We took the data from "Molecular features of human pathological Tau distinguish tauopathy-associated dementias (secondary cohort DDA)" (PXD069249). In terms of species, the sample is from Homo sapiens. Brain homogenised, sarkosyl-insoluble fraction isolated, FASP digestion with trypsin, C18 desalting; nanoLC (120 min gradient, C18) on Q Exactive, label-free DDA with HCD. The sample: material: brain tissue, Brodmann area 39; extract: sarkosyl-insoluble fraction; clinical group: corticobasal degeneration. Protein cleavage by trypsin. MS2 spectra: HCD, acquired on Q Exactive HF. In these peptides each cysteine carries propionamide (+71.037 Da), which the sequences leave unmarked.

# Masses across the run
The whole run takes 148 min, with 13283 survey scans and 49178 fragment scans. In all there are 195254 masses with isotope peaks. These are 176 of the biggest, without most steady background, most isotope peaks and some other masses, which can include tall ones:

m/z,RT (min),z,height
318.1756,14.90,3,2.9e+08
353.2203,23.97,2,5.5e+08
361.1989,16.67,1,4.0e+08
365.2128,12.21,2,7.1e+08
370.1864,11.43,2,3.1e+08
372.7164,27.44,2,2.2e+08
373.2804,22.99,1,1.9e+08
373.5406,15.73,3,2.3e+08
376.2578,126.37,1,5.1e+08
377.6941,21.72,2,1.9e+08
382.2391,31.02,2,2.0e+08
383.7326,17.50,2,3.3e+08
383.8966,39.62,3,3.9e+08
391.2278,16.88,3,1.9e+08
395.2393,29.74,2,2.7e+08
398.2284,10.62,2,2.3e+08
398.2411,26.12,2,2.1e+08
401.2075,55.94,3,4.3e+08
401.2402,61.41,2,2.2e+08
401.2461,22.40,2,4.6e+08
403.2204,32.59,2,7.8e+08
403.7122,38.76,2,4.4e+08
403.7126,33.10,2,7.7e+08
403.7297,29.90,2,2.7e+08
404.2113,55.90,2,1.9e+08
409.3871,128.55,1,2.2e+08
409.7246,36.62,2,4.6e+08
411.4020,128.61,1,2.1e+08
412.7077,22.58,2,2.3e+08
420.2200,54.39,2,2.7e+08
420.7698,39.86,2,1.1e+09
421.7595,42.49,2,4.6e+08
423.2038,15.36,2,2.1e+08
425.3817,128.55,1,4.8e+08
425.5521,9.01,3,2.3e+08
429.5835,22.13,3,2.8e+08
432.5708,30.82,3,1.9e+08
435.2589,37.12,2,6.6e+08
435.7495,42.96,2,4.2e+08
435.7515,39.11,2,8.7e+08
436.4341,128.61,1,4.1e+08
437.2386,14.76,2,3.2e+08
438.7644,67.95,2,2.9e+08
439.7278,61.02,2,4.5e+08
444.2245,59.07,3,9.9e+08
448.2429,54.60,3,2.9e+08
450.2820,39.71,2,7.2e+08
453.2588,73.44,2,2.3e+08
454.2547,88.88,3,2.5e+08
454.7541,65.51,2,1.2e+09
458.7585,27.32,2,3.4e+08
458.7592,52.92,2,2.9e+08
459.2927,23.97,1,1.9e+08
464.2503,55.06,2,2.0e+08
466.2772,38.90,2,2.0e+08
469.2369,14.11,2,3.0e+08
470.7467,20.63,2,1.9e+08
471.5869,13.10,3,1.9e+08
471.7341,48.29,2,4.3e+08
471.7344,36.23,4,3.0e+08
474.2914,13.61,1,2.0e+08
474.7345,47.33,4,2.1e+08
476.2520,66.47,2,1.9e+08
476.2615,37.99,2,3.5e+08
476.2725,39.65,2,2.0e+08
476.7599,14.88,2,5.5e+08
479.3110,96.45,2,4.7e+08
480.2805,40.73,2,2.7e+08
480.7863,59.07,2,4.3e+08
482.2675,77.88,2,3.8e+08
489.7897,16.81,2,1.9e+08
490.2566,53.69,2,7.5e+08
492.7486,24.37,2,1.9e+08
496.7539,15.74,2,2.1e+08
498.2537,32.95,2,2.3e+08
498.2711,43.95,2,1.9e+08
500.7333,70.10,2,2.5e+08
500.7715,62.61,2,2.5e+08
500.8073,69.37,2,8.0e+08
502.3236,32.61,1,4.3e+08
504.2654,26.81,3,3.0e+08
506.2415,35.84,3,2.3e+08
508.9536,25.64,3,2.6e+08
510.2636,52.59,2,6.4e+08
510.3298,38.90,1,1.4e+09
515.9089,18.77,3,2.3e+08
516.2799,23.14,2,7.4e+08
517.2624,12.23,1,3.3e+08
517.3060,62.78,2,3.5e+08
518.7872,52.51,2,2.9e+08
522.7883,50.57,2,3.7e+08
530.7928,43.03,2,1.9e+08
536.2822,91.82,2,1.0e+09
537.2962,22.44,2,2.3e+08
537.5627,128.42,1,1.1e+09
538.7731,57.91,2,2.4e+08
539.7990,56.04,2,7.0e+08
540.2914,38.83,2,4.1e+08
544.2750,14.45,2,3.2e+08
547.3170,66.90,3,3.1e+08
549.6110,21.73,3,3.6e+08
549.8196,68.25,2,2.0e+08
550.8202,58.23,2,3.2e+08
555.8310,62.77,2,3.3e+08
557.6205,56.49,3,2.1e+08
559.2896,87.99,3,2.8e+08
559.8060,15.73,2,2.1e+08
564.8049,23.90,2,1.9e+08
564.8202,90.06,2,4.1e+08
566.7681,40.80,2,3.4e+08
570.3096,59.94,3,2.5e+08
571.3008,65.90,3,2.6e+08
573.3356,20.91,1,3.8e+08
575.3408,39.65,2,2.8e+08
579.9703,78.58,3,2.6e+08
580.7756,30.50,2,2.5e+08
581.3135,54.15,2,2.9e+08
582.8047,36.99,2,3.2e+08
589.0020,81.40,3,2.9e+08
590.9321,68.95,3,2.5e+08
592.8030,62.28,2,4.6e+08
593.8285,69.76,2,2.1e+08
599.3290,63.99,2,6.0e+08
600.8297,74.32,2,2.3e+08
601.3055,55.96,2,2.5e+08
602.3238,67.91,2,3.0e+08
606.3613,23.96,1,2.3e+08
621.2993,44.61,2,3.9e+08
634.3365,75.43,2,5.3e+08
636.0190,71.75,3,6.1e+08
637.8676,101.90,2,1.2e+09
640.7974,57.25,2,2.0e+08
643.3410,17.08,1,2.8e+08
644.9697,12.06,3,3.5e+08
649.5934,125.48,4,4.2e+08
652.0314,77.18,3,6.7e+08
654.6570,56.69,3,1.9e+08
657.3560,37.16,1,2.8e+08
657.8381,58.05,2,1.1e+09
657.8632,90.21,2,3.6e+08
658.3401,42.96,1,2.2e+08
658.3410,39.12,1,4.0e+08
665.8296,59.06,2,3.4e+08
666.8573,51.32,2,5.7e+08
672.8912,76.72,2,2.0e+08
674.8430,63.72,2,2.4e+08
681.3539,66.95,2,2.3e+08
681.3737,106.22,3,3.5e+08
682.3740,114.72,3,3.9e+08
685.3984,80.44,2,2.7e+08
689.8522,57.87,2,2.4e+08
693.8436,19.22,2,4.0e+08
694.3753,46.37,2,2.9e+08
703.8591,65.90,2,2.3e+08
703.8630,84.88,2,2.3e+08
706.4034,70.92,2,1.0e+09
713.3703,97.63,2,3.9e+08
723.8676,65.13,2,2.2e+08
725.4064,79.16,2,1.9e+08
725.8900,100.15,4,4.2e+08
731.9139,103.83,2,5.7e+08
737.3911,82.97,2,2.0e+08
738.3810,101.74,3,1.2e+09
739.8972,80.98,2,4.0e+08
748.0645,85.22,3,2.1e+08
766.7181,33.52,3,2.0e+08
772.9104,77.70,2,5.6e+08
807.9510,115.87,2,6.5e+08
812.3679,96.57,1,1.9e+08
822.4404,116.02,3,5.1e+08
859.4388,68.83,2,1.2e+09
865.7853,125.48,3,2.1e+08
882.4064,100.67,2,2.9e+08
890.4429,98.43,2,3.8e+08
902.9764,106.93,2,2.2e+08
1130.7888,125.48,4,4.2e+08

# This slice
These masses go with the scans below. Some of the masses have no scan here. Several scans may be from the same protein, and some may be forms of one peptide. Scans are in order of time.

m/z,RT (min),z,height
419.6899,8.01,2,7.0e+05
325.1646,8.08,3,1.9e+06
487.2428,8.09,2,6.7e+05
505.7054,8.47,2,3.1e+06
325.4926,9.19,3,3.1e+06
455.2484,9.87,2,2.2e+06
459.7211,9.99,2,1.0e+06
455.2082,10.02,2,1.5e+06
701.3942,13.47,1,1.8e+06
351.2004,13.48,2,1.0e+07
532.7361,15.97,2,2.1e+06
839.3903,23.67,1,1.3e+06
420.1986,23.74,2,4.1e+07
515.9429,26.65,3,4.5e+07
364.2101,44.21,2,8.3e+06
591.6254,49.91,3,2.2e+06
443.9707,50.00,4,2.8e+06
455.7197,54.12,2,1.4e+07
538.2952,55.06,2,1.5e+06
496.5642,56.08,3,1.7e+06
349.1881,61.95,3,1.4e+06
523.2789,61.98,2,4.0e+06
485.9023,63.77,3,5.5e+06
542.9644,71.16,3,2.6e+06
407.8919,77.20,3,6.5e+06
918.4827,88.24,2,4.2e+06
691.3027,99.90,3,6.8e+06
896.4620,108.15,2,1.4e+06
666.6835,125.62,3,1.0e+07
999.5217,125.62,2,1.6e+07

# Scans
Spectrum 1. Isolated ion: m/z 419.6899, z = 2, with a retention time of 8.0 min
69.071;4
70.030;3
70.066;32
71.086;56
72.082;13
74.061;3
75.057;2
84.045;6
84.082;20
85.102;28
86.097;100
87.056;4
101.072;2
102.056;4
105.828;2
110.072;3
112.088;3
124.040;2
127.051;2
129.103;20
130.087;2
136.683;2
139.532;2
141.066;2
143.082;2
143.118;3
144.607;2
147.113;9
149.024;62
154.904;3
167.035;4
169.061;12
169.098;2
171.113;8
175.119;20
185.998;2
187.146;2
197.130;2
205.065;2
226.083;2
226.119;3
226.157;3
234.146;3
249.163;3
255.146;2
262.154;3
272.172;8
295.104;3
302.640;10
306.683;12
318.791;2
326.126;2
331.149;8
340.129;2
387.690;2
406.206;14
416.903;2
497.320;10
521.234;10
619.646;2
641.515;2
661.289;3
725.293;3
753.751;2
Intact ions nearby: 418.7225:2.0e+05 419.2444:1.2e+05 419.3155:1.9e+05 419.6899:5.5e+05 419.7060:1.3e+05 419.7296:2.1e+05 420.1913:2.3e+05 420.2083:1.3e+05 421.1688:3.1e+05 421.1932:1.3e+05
Ranking:
#1 IGM[Oxidation]DGSSR, 99%
Protein: Prolow-density lipoprotein receptor-related protein 1 (LRP1, Q07954)
Interpreted peaks: {"175.119": "y1", "262.154": "y2", "406.206": "y4", "521.234": "y5", "725.293": "y7", "171.113": "b2", "326.126": "y6-NH3²⁺", "661.289": "y7-CH4SO", "143.118": "a2", "387.690": "prec-CH4SO²⁺", "86.097": "L/I immonium", "112.088": "R-NH3 immonium"}

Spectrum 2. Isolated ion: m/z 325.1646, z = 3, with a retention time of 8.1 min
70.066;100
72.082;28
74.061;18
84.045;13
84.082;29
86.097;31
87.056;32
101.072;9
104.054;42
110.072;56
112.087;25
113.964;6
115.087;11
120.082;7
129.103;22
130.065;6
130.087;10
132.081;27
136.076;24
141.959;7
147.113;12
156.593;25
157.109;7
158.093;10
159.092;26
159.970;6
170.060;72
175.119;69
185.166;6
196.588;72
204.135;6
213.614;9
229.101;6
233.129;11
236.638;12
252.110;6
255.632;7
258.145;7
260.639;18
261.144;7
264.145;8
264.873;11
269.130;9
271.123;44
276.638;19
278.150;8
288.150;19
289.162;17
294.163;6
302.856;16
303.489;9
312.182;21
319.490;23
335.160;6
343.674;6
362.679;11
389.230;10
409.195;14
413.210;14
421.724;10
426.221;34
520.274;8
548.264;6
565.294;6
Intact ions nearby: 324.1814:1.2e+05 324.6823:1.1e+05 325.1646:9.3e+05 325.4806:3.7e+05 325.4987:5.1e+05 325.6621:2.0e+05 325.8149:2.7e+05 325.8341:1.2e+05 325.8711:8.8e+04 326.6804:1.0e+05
Ranking:
#1 MRPYNHR, 99%
Protein: Tenascin-R (TNR, Q92752)
Interpreted peaks: {"175.119": "y1", "312.182": "y2", "156.593": "y2²⁺", "426.221": "y3", "213.614": "y3²⁺", "343.674": "y5²⁺", "421.724": "y6²⁺", "288.150": "b2", "548.264": "b4", "157.109": "y1-H2O", "158.093": "y1-NH3", "409.195": "y3-NH3", "335.160": "y5-NH3²⁺", "413.210": "y6-NH3²⁺", "271.123": "b2-NH3", "520.274": "a4", "319.490": "prec-NH3³⁺", "252.110": "int NH", "70.066": "P immonium", "87.056": "N immonium", "104.054": "M immonium", "110.072": "H immonium", "112.087": "R-NH3 immonium", "136.076": "Y immonium"}

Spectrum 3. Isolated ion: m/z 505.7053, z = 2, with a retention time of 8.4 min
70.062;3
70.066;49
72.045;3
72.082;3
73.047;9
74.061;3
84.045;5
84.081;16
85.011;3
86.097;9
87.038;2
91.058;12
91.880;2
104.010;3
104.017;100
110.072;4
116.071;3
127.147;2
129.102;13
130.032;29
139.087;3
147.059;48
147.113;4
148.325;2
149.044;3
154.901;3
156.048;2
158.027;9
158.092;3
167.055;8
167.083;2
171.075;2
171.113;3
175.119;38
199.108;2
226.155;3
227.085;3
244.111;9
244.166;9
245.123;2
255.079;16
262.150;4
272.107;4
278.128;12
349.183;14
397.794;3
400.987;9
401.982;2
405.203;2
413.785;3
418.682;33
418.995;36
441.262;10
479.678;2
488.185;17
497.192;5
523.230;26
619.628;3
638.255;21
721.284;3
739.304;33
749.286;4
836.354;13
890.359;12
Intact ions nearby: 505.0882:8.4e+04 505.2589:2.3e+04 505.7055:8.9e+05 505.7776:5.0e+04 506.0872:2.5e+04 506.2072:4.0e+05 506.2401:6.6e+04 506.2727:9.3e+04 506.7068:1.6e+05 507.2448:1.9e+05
Ranking:
#1 CPTDCSSR, 99%
Protein: Tenascin-R (TNR, Q92752)
Interpreted peaks: {"175.119": "y1", "262.150": "y2", "349.183": "y3", "523.230": "y4", "638.255": "y5", "739.304": "y6", "836.354": "y7", "418.682": "y7²⁺", "272.107": "b2", "488.185": "b4", "158.092": "y1-NH3", "245.123": "y2-NH3", "721.284": "y6-H2O", "147.059": "a1", "244.111": "a2", "497.192": "prec-NH3²⁺", "171.113": "int PT-CO", "199.108": "int PT", "70.066": "P immonium", "74.061": "T immonium"}

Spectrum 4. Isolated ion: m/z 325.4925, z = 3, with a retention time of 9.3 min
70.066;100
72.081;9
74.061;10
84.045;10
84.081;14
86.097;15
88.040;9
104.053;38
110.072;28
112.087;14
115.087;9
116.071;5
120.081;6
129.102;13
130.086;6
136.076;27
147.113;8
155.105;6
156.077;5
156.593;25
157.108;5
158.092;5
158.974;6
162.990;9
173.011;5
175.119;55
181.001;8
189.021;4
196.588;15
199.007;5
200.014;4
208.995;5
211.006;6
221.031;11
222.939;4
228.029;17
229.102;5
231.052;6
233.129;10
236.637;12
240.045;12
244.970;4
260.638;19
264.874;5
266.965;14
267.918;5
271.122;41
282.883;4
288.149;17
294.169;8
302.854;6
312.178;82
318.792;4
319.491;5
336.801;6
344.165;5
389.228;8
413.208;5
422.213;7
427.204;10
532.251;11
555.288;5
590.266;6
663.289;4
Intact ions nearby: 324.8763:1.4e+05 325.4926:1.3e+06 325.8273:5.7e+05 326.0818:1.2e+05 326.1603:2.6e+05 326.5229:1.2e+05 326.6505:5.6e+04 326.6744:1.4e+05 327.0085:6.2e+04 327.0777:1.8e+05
Against scan 2, the neutral mass is about 0.98 Da heavier. The peaks in common include that scan's b2, y1, y2 and y2²⁺. Moved by the same mass, divided by the ion's charge: that scan's y3 to 427.204, y5²⁺ to 344.165, y6²⁺ to 422.213.
Ranking:
#1 MRPYN[Deamidated]HR, 99%
Protein: Tenascin-R (TNR, Q92752)
Interpreted peaks: {"175.119": "y1", "312.178": "y2", "156.593": "y2²⁺", "427.204": "y3", "590.266": "y4", "344.165": "y5²⁺", "422.213": "y6²⁺", "288.149": "b2", "663.289": "b5", "157.108": "y1-H2O", "158.092": "y1-NH3", "294.169": "y2-H2O", "271.122": "b2-NH3", "319.491": "prec-H2O³⁺", "532.251": "int RPYN[Deamidated]", "70.066": "P immonium", "104.053": "M immonium", "110.072": "H immonium", "112.087": "R-NH3 immonium", "136.076": "Y immonium"}

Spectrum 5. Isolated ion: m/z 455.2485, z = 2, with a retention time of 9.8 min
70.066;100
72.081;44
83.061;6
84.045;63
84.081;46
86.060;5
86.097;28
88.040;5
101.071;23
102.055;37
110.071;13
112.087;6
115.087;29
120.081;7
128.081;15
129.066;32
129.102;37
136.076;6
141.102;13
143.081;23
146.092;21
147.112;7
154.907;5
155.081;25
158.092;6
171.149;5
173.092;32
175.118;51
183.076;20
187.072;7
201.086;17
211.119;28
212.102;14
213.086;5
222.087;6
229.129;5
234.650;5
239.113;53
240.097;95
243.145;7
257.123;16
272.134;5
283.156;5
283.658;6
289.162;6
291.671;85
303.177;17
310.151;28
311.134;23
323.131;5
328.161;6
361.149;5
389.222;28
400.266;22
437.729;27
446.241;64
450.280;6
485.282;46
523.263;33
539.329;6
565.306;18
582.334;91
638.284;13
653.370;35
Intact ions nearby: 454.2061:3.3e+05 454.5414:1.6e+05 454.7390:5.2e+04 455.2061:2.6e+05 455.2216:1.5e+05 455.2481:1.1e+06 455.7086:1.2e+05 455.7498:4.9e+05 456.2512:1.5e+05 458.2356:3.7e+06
Ranking:
#1 QQAPPVRN, 98%
Protein: Dihydropyrimidinase-related protein 2 (DPYSL2, Q16555)
Interpreted peaks: {"289.162": "y2", "485.282": "y4", "243.145": "y4²⁺", "582.334": "y5", "291.671": "y5²⁺", "653.370": "y6", "257.123": "b2", "328.161": "b3", "389.222": "b7²⁺", "272.134": "y2-NH3", "565.306": "y5-NH3", "283.156": "y5-NH3²⁺", "239.113": "b2-H2O", "240.097": "b2-NH3", "310.151": "b3-H2O", "311.134": "b3-NH3", "101.071": "a1", "229.129": "a2", "446.241": "prec-H2O²⁺", "450.280": "int PPVR", "70.066": "P immonium", "72.081": "V immonium", "84.045": "Q-NH3 immonium", "112.087": "R-NH3 immonium"}

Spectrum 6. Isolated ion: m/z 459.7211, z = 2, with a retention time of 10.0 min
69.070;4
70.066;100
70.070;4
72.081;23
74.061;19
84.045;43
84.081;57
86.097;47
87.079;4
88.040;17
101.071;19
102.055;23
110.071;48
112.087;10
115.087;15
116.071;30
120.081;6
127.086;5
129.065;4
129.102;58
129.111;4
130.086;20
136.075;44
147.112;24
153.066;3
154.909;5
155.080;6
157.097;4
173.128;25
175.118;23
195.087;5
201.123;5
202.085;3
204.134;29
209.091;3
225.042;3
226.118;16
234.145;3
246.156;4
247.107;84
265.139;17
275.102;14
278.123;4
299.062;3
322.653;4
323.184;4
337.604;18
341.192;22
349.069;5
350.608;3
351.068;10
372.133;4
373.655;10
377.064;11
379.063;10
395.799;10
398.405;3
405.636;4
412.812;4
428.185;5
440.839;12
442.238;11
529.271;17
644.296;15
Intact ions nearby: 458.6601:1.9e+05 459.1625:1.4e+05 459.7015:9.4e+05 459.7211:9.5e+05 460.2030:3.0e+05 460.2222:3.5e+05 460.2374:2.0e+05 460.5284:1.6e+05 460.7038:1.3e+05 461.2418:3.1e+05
Ranking: unassigned

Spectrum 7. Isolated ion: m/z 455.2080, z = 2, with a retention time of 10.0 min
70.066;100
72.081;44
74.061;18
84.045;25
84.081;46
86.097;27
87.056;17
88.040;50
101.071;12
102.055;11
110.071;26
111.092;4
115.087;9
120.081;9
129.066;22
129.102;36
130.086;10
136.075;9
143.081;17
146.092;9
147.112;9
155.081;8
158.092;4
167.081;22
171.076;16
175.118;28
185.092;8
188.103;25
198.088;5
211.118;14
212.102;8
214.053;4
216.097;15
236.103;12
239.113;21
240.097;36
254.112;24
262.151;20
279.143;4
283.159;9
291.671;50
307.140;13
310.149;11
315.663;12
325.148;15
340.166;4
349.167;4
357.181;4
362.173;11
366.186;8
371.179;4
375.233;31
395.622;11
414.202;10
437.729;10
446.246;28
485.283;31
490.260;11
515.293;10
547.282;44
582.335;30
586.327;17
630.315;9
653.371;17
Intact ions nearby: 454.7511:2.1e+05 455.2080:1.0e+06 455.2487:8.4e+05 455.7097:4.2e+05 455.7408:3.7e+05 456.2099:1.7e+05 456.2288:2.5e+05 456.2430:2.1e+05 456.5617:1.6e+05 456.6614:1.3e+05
Ranking:
#1 NTM[Oxidation]GDLSR, 99%
Protein: Neuronal pentraxin-1 (NPTX1, Q15818)
Interpreted peaks: {"175.118": "y1", "262.151": "y2", "375.233": "y3", "490.260": "y4", "547.282": "y5", "216.097": "b2", "158.092": "y1-NH3", "630.315": "y6-CH4SO", "198.088": "b2-H2O", "87.056": "a1", "188.103": "a2", "74.061": "T immonium", "86.097": "L/I immonium", "88.040": "D immonium"}

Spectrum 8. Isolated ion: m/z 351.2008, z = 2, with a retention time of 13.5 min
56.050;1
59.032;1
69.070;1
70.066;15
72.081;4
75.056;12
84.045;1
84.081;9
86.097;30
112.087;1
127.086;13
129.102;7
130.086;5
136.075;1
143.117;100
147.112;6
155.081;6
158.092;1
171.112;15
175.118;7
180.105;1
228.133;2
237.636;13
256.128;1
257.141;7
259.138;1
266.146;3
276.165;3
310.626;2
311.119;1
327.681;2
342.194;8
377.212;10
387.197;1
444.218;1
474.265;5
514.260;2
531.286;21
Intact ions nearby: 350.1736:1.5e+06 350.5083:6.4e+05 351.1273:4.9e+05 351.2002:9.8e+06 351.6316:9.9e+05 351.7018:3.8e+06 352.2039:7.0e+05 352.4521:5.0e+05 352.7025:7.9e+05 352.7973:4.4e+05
Ranking:
#1 GIGPTTR, 98%
Protein: Tenascin-R (TNR, Q92752)
Interpreted peaks: {"175.118": "y1", "276.165": "y2", "377.212": "y3", "474.265": "y4", "237.636": "y4²⁺", "531.286": "y5", "266.146": "y5²⁺", "171.112": "b2", "228.133": "b3", "158.092": "y1-NH3", "259.138": "y2-NH3", "514.260": "y5-NH3", "257.141": "y5-H2O²⁺", "143.117": "a2", "342.194": "prec-H2O²⁺", "127.086": "int GP-CO", "155.081": "int GP", "256.128": "int GPT", "70.066": "P immonium", "86.097": "L/I immonium", "112.087": "R-NH3 immonium"}

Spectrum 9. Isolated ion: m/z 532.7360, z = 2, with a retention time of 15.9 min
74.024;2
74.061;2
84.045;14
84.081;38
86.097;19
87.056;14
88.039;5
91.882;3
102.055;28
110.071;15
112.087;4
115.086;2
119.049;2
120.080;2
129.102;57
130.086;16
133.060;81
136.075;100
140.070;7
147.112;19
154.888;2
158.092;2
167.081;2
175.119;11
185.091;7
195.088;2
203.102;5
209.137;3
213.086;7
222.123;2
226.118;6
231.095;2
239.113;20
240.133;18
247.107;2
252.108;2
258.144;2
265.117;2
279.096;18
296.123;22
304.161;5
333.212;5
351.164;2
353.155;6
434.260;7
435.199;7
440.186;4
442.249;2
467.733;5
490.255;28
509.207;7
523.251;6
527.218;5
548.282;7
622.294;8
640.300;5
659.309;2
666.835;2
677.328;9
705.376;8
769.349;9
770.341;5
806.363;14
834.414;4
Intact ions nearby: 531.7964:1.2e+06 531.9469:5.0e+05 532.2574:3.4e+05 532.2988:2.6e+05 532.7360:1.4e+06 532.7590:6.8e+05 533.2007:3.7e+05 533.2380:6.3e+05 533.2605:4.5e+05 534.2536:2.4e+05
Ranking:
#1 THNSSLEYN, 99%
Protein: Dihydropyrimidinase-related protein 2 (DPYSL2, Q16555)
Interpreted peaks: {"133.060": "y1", "296.123": "y2", "239.113": "b2", "353.155": "b3", "440.186": "b4", "527.218": "b5", "640.300": "b6", "769.349": "b7", "279.096": "y2-NH3", "509.207": "b5-H2O", "622.294": "b6-H2O", "74.061": "a1", "252.108": "int HN", "84.045": "E-H2O immonium", "86.097": "L/I immonium", "87.056": "N immonium", "102.055": "E immonium", "110.071": "H immonium", "136.075": "Y immonium"}

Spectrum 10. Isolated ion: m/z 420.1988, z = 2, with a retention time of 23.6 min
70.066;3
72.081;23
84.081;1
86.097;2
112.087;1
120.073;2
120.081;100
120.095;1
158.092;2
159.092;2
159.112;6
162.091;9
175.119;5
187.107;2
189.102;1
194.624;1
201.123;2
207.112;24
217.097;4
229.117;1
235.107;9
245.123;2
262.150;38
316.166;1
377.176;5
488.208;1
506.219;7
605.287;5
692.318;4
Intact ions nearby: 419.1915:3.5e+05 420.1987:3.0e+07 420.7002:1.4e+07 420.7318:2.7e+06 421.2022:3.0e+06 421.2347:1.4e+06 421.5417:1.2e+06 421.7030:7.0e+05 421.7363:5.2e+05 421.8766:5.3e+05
Ranking:
#1 FSVEDSR, 99%
Protein: Tenascin-R (TNR, Q92752)
Interpreted peaks: {"175.119": "y1", "262.150": "y2", "377.176": "y3", "506.219": "y4", "605.287": "y5", "692.318": "y6", "235.107": "b2", "158.092": "y1-NH3", "245.123": "y2-NH3", "488.208": "y4-H2O", "217.097": "b2-H2O", "316.166": "b3-H2O", "207.112": "a2", "159.112": "int SV-CO", "187.107": "int SV", "201.123": "int VE-CO", "229.117": "int VE", "72.081": "V immonium", "112.087": "R-NH3 immonium", "120.081": "F immonium"}

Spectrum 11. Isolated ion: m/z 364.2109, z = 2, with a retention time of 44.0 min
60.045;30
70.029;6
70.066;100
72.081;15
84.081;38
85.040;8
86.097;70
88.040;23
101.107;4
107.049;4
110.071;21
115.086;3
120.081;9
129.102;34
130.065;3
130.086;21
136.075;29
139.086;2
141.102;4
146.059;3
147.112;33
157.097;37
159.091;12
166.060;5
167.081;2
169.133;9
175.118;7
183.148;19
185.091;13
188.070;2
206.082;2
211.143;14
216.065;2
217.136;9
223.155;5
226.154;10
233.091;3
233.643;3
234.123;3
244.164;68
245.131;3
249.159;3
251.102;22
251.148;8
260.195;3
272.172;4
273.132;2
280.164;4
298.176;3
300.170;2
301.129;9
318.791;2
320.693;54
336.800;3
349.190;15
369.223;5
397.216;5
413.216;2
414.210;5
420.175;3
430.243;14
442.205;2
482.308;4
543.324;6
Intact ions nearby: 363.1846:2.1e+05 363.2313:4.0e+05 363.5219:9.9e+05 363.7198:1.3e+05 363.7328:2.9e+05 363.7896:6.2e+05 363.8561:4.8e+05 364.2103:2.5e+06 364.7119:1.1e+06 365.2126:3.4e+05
Ranking:
#1 AVTSPPR, 40%
#2 SASLPPR, 20%
Interpreted peaks (first sequence): {"175.118": "y1", "272.172": "y2", "369.223": "y3", "244.164": "a3", "60.045": "S immonium", "70.066": "P immonium", "72.081": "V immonium"}

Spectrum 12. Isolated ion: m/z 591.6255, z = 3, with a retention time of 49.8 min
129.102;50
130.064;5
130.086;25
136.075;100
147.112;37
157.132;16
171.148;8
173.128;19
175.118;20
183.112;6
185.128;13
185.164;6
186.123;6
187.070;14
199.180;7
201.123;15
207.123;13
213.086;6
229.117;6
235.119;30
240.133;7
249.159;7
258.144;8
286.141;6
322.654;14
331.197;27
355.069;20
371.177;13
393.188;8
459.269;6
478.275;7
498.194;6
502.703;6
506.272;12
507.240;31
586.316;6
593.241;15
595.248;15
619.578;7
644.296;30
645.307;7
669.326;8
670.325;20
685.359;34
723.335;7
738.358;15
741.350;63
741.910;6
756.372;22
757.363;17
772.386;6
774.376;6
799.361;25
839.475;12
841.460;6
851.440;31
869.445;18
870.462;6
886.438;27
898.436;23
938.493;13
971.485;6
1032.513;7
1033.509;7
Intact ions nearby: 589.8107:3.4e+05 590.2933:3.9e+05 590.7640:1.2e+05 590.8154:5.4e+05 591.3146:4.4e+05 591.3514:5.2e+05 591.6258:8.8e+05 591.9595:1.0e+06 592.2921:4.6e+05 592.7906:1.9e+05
Ranking:
#1 TGPHLYSIYPHGSTDK, 99%
Protein: Proteasome subunit beta type-7 (PSMB7, Q99436)
Interpreted peaks: {"147.112": "y1", "507.240": "y5", "644.296": "y6", "322.654": "y6²⁺", "741.350": "y7", "371.177": "y7²⁺", "393.188": "b4", "506.272": "b5", "669.326": "b6", "756.372": "b7", "869.445": "b8", "1032.513": "b9", "129.102": "y1-H2O", "130.086": "y1-NH3", "723.335": "y7-H2O", "738.358": "b7-H2O", "851.440": "b8-H2O", "478.275": "a5", "841.460": "a8", "173.128": "int SI-CO", "183.112": "int SI-H2O", "201.123": "int SI", "207.123": "int PH-CO", "235.119": "int PH", "595.248": "int PHGSTD", "136.075": "Y immonium", "1033.509": "b9+i"}

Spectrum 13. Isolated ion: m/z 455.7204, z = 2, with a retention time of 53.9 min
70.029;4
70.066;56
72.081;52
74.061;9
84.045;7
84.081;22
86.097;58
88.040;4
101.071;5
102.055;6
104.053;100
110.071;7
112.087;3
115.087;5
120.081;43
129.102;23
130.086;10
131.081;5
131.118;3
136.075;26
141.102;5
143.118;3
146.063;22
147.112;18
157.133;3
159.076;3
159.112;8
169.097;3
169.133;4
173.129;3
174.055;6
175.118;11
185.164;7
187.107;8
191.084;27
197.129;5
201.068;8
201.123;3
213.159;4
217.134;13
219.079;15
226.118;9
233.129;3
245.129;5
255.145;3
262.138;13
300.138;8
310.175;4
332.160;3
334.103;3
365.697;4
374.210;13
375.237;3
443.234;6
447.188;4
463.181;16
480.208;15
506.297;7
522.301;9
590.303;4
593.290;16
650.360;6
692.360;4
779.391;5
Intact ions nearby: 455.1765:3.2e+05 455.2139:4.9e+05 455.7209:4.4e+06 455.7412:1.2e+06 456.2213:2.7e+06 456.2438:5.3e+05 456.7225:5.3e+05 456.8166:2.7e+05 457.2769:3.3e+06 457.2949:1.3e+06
Ranking:
#1 MSVIW[Dioxidation]DK, 90%
Protein: Dihydropyrimidinase-related protein 2 (DPYSL2, Q16555) (or a close relative)
Interpreted peaks: {"147.112": "y1", "262.138": "y2", "480.208": "y3", "593.290": "y4", "692.360": "y5", "779.391": "y6", "219.079": "b2", "129.102": "y1-H2O", "130.086": "y1-NH3", "463.181": "y3-NH3", "201.068": "b2-H2O", "300.138": "b3-H2O", "191.084": "a2", "159.112": "int SV-CO", "169.097": "int SV-H2O", "185.164": "int VI-CO", "187.107": "int SV", "213.159": "int VI", "332.160": "int IW[Dioxidation]", "334.103": "int W[Dioxidation]D", "447.188": "int IW[Dioxidation]D", "72.081": "V immonium", "84.081": "K-NH3 immonium", "86.097": "L/I immonium", "88.040": "D immonium", "104.053": "M immonium"}

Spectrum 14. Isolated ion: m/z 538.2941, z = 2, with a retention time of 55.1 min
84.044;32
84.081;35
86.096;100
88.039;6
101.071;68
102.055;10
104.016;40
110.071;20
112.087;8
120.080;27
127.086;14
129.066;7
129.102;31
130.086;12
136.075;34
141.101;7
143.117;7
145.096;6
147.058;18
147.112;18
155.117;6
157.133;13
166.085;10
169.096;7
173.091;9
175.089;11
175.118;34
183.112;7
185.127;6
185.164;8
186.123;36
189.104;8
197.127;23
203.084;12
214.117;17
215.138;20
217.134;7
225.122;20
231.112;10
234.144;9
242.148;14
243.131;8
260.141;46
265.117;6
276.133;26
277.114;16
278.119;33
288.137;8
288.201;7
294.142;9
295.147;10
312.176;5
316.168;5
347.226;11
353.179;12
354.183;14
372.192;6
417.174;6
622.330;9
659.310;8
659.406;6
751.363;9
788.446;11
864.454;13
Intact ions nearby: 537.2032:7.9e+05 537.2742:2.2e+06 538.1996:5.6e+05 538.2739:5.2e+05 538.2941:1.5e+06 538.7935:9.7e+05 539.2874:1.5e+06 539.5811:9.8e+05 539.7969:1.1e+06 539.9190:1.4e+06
Ranking:
#1 CLEAAAVLSK, 65%
Protein: Pyruvate dehydrogenase E1 component subunit beta, mitochondrial (PDHB, P11177), if the peptide is right
Interpreted peaks: {"147.112": "y1", "234.144": "y2", "347.226": "y3", "659.406": "y7", "788.446": "y8", "288.137": "b2", "417.174": "b3", "129.102": "y1-H2O", "130.086": "y1-NH3", "147.058": "a1", "260.141": "a2", "214.117": "int AAA", "242.148": "int AAV", "84.044": "E-H2O immonium", "84.081": "K-NH3 immonium", "86.096": "L/I immonium", "102.055": "E immonium"}

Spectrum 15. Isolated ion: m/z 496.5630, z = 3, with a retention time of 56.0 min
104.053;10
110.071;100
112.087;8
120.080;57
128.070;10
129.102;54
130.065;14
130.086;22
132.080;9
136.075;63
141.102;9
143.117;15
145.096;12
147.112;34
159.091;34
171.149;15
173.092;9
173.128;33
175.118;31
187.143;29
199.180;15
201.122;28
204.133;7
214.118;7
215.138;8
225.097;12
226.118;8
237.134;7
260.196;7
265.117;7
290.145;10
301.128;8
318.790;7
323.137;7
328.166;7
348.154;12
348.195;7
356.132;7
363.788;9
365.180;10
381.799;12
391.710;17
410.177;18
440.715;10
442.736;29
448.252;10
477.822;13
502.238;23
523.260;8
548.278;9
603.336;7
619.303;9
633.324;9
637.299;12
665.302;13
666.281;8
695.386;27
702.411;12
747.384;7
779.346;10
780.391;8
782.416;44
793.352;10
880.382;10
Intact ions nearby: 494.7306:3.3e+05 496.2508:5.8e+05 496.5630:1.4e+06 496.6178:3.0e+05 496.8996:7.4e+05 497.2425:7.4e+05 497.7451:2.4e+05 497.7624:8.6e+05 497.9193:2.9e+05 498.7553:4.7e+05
Ranking:
#1 HSQGINWYHW[Dioxidation]K, 90%
Protein: Tenascin-R (TNR, Q92752)
Interpreted peaks: {"147.112": "y1", "365.180": "y2", "502.238": "y3", "665.302": "y4", "225.097": "b2", "410.177": "b4", "523.260": "b5", "637.299": "b6", "129.102": "y1-H2O", "130.086": "y1-NH3", "348.154": "y2-NH3", "110.071": "H immonium", "136.075": "Y immonium", "159.091": "W immonium"}

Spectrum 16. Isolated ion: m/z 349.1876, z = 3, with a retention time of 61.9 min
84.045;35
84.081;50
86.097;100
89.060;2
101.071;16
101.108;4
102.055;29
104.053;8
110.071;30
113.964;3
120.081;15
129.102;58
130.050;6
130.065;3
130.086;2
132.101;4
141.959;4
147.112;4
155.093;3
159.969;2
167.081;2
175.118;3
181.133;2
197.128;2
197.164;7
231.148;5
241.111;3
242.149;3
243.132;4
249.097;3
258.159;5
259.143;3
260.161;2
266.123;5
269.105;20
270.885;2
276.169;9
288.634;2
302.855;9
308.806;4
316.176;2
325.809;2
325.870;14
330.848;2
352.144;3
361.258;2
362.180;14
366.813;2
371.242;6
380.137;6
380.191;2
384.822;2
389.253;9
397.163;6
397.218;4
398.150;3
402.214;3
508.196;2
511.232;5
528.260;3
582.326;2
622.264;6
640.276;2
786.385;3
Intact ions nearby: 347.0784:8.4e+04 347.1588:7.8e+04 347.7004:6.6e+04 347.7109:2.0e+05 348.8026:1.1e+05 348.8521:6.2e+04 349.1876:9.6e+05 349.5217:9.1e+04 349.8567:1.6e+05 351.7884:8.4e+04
Ranking:
#1 KFLEMHQL, 99%
Protein: Phosphoserine aminotransferase (PSAT1, Q9Y617)
Interpreted peaks: {"132.101": "y1", "260.161": "y2", "397.218": "y3", "528.260": "y4", "276.169": "b2", "389.253": "b3", "786.385": "b6", "242.149": "y2-H2O", "243.132": "y2-NH3", "380.191": "y3-NH3", "511.232": "y4-NH3", "640.276": "y5-NH3", "258.159": "b2-H2O", "259.143": "b2-NH3", "371.242": "b3-H2O", "101.108": "a1", "361.258": "a3", "380.137": "int EMH-H2O", "397.163": "int MHQ", "398.150": "int EMH", "84.045": "E-H2O immonium", "84.081": "K-NH3 immonium", "86.097": "L/I immonium", "101.071": "Q immonium", "102.055": "E immonium", "104.053": "M immonium", "110.071": "H immonium", "120.081": "F immonium"}

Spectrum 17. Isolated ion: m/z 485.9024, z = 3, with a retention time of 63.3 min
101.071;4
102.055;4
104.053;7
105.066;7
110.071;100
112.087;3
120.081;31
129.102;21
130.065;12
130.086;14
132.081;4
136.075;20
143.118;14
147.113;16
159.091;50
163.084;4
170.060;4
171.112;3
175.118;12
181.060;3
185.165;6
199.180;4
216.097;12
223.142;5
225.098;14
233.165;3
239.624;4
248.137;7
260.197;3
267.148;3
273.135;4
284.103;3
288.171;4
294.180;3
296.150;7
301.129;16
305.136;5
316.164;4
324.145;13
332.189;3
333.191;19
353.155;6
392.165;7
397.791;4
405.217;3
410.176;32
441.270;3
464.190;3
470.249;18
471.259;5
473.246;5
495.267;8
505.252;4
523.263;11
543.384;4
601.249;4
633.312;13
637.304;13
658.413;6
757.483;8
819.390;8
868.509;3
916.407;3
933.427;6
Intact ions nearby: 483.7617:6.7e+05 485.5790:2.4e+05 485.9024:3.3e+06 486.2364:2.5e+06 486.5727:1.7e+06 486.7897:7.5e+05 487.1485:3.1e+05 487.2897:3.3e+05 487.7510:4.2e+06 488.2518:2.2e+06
Against scan 15, the neutral mass is about 31.98 Da lighter. Shared peaks include scan 15's b2, b4, b5, b6 and y1. Moved by the same mass: that scan's y2 to 333.191, y3 to 470.249, y4 to 633.312.
Ranking:
#1 HSQGINWYHWK, 99%
Protein: Tenascin-R (TNR, Q92752)
Interpreted peaks: {"147.113": "y1", "333.191": "y2", "470.249": "y3", "633.312": "y4", "819.390": "y5", "933.427": "y6", "225.098": "b2", "353.155": "b3", "410.176": "b4", "523.263": "b5", "637.304": "b6", "129.102": "y1-H2O", "130.086": "y1-NH3", "316.164": "y2-NH3", "916.407": "y6-NH3", "392.165": "b4-H2O", "505.252": "b5-H2O", "495.267": "a5", "143.118": "int GI-CO", "171.112": "int GI", "216.097": "int SQ", "273.135": "int NW-CO", "296.150": "int HW-CO", "301.129": "int NW", "324.145": "int HW", "464.190": "int NWY", "601.249": "int NWYH", "101.071": "Q immonium", "110.071": "H immonium", "136.075": "Y immonium", "159.091": "W immonium"}

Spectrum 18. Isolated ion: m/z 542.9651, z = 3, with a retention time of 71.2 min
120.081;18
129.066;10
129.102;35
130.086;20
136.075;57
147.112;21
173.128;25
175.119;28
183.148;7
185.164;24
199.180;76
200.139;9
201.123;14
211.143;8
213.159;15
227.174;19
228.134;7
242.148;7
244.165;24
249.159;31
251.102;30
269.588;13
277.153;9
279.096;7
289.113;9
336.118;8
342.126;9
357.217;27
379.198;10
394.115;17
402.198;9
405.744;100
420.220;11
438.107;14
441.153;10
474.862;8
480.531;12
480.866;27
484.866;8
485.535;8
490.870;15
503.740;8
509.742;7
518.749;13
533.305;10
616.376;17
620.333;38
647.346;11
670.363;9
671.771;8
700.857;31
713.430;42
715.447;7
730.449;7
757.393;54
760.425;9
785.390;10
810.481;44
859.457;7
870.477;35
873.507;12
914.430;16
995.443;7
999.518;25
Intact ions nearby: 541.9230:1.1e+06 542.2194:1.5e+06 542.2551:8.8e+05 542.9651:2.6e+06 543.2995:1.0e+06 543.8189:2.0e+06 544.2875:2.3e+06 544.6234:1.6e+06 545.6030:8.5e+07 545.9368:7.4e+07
Ranking:
#1 LISSNLELHSLSTGR, 99%
Protein: Proteasome subunit beta type-7 (PSMB7, Q99436)
Interpreted peaks: {"175.119": "y1", "420.220": "y4", "533.305": "y5", "620.333": "y6", "757.393": "y7", "379.198": "y7²⁺", "999.518": "y9", "700.857": "y13²⁺", "227.174": "b2", "199.180": "a2", "289.113": "int SSN", "402.198": "int ISSN"}

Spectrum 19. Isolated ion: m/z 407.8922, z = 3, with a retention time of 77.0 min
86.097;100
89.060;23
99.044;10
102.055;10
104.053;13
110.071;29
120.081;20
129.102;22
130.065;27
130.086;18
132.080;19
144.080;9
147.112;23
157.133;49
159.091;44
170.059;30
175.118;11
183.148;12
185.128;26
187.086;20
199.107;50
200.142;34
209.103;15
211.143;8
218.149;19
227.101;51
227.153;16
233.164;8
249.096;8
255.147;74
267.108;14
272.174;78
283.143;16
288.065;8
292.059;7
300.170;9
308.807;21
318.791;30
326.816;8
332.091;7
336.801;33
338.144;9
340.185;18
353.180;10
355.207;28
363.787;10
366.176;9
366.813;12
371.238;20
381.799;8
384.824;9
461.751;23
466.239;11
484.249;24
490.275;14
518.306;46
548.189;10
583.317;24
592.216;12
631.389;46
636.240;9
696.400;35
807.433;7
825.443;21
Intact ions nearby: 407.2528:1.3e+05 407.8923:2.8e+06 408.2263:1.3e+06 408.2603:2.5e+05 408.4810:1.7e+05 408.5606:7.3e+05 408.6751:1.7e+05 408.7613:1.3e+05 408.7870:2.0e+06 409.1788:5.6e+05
Ranking:
#1 WLPELVEHAK, 99%
Protein: Methylmalonate-semialdehyde/malonate-semialdehyde dehydrogenase [acylating], mitochondrial (ALDH6A1, Q02252)
Interpreted peaks: {"147.112": "y1", "218.149": "y2", "355.207": "y3", "484.249": "y4", "583.317": "y5", "696.400": "y6", "825.443": "y7", "461.751": "y8²⁺", "300.170": "b2", "129.102": "y1-H2O", "130.086": "y1-NH3", "466.239": "y4-H2O", "807.433": "y7-H2O", "272.174": "a2", "338.144": "int EHA", "340.185": "int LPE", "366.176": "int VEH", "86.097": "L/I immonium", "102.055": "E immonium", "110.071": "H immonium", "159.091": "W immonium"}

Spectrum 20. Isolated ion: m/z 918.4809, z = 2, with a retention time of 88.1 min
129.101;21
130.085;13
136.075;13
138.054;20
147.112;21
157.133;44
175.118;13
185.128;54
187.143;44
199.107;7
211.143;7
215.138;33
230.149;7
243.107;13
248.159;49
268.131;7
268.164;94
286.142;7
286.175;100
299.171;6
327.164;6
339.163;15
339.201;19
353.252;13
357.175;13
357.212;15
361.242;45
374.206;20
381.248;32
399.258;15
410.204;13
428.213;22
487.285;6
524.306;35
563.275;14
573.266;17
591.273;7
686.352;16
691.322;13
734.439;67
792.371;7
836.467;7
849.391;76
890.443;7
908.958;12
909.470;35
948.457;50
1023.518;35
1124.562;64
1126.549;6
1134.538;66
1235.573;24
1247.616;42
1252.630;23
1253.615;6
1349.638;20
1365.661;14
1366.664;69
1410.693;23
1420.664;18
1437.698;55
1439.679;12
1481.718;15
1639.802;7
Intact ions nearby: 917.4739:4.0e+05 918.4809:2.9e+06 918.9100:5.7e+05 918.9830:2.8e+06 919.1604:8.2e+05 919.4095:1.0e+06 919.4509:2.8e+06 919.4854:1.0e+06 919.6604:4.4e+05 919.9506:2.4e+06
Ranking:
#1 AITIANQTN[Deamidated]CPLYITK, 95%
Protein: Dihydropyrimidinase-related protein 2 (DPYSL2, Q16555)
Interpreted peaks: {"147.112": "y1", "248.159": "y2", "361.242": "y3", "524.306": "y4", "734.439": "y6", "1023.518": "y8", "1124.562": "y9", "1252.630": "y10", "1366.664": "y11", "1437.698": "y12", "185.128": "b2", "286.175": "b3", "399.258": "b4", "129.101": "y1-H2O", "130.085": "y1-NH3", "230.149": "y2-H2O", "1349.638": "y11-NH3", "1420.664": "y12-NH3", "268.164": "b3-H2O", "381.248": "b4-H2O", "157.133": "a2", "909.470": "prec-H2O²⁺", "187.143": "int IT-CO", "211.143": "int PL", "215.138": "int IT", "243.107": "int NQ", "299.171": "int IAN", "374.206": "int PLY", "136.075": "Y immonium"}

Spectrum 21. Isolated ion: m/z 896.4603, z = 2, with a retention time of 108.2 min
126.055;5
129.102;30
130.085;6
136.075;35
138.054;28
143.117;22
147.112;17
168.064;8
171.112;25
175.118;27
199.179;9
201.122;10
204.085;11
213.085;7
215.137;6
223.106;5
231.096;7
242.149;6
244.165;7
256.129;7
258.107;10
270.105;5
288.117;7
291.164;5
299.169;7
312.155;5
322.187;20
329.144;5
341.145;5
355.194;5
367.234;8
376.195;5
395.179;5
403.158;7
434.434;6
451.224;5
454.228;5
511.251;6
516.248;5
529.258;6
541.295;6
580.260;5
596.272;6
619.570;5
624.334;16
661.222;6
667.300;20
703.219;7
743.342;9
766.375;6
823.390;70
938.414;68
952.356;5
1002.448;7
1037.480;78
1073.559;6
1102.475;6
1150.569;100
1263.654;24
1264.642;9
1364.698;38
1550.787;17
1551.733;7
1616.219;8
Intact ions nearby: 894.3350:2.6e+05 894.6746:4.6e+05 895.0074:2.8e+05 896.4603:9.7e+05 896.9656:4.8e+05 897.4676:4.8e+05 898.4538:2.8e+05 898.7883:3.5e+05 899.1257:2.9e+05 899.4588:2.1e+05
Ranking:
#1 AVAGETILVDGVSEEFR, 99%
Protein: Tenascin-R (TNR, Q92752)
Interpreted peaks: {"175.118": "y1", "322.187": "y2", "451.224": "y3", "667.300": "y5", "766.375": "y6", "823.390": "y7", "938.414": "y8", "1037.480": "y9", "1150.569": "y10", "1263.654": "y11", "1364.698": "y12", "171.112": "b2", "242.149": "b3", "299.169": "b4", "529.258": "b6", "511.251": "b6-H2O", "624.334": "b7-H2O", "143.117": "a2", "213.085": "int ET-H2O", "215.137": "int TI", "231.096": "int ET", "258.107": "int AGE", "270.105": "int GET-H2O", "288.117": "int GET"}

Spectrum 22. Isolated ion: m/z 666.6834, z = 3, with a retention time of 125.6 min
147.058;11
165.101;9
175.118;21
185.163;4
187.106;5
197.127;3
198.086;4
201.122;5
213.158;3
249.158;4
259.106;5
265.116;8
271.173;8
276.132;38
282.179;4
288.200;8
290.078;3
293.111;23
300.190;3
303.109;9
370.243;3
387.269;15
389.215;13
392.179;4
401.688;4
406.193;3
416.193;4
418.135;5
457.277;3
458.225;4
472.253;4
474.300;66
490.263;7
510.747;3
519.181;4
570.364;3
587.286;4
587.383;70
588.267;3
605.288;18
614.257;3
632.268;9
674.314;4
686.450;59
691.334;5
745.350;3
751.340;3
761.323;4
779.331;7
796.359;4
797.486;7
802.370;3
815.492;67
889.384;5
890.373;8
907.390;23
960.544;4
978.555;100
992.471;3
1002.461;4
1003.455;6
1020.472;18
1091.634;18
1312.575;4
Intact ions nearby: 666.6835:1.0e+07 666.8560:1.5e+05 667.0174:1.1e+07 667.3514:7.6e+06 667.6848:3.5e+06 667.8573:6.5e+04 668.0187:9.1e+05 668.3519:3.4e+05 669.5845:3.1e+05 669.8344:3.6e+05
Ranking:
#1 FQLTDCQIYEVLSVIR, 99%
Protein: Dihydropyrimidinase-related protein 2 (DPYSL2, Q16555)
Interpreted peaks: {"175.118": "y1", "288.200": "y2", "387.269": "y3", "474.300": "y4", "587.383": "y5", "686.450": "y6", "815.492": "y7", "978.555": "y8", "1091.634": "y9", "276.132": "b2", "389.215": "b3", "490.263": "b4", "605.288": "b5", "779.331": "b6", "907.390": "b7", "1020.472": "b8", "1312.575": "b10", "271.173": "y2-NH3", "370.243": "y3-NH3", "457.277": "y4-NH3", "797.486": "y7-H2O", "960.544": "y8-H2O", "259.106": "b2-NH3", "472.253": "b4-H2O", "588.267": "b5-NH3", "761.323": "b6-H2O", "889.384": "b7-H2O", "1002.461": "b8-H2O", "1003.455": "b8-NH3", "751.340": "a6", "185.163": "int VL-CO", "187.106": "int SV", "201.122": "int LS", "213.158": "int VL", "265.116": "int YE-CO", "282.179": "int VLS-H2O", "290.078": "int DC", "293.111": "int YE", "300.190": "int VLS", "303.109": "int CQ", "392.179": "int YEV", "406.193": "int IYE", "416.193": "int CQI", "418.135": "int DCQ", "519.181": "int TDCQ"}

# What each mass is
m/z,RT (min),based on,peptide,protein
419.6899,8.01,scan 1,IGM[Oxidation]DGSSR,LRP1
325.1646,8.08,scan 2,MRPYNHR,TNR
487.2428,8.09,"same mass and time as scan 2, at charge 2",MRPYNHR,TNR
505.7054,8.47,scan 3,CPTDCSSR,TNR
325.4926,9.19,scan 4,MRPYN[Deamidated]HR,TNR
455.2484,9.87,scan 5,QQAPPVRN,DPYSL2
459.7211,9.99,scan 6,unassigned,-
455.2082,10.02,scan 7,NTM[Oxidation]GDLSR,NPTX1
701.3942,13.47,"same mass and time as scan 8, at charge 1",GIGPTTR,TNR
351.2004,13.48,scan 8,GIGPTTR,TNR
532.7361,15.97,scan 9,THNSSLEYN,DPYSL2
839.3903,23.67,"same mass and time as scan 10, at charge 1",FSVEDSR,TNR
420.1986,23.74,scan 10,FSVEDSR,TNR
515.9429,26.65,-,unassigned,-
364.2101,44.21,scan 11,AVTSPPR (only a guess),-
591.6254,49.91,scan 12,TGPHLYSIYPHGSTDK,PSMB7
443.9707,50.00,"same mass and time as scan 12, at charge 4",TGPHLYSIYPHGSTDK,PSMB7
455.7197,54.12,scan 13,MSVIW[Dioxidation]DK,DPYSL2 (or a close relative)
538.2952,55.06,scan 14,CLEAAAVLSK (uncertain),"PDHB, if the peptide is right"
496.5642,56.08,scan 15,HSQGINWYHW[Dioxidation]K,TNR
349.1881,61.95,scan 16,KFLEMHQL,PSAT1
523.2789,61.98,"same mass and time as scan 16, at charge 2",KFLEMHQL,PSAT1
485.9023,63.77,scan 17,HSQGINWYHWK,TNR
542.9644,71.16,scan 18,LISSNLELHSLSTGR,PSMB7
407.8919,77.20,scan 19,WLPELVEHAK,ALDH6A1
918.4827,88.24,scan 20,AITIANQTN[Deamidated]CPLYITK,DPYSL2
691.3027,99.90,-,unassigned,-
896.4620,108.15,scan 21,AVAGETILVDGVSEEFR,TNR
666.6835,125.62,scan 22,FQLTDCQIYEVLSVIR,DPYSL2
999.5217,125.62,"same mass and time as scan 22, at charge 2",FQLTDCQIYEVLSVIR,DPYSL2

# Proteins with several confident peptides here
- Scans 2, 3, 4, 8, 10, 15, 17 and 21: 6 peptides of Tenascin-R (TNR, Q92752). These scans cover residues 235-242, 644-650, 991-1007, 1244-1250, 1317-1327 and 1340-1346 of its 1358 residues.
- Scans 5, 9, 13, 20 and 22: 5 peptides of Dihydropyrimidinase-related protein 2 (DPYSL2, Q16555). These scans cover residues 174-189, 239-254, 362-368, 424-432 and 526-533 of its 572 residues. 1 of the peptides could also come from a close relative.
- Scans 12 and 18: 2 peptides of Proteasome subunit beta type-7 (PSMB7, Q99436). These scans cover residues 101-115 and 149-164 of its 277 residues.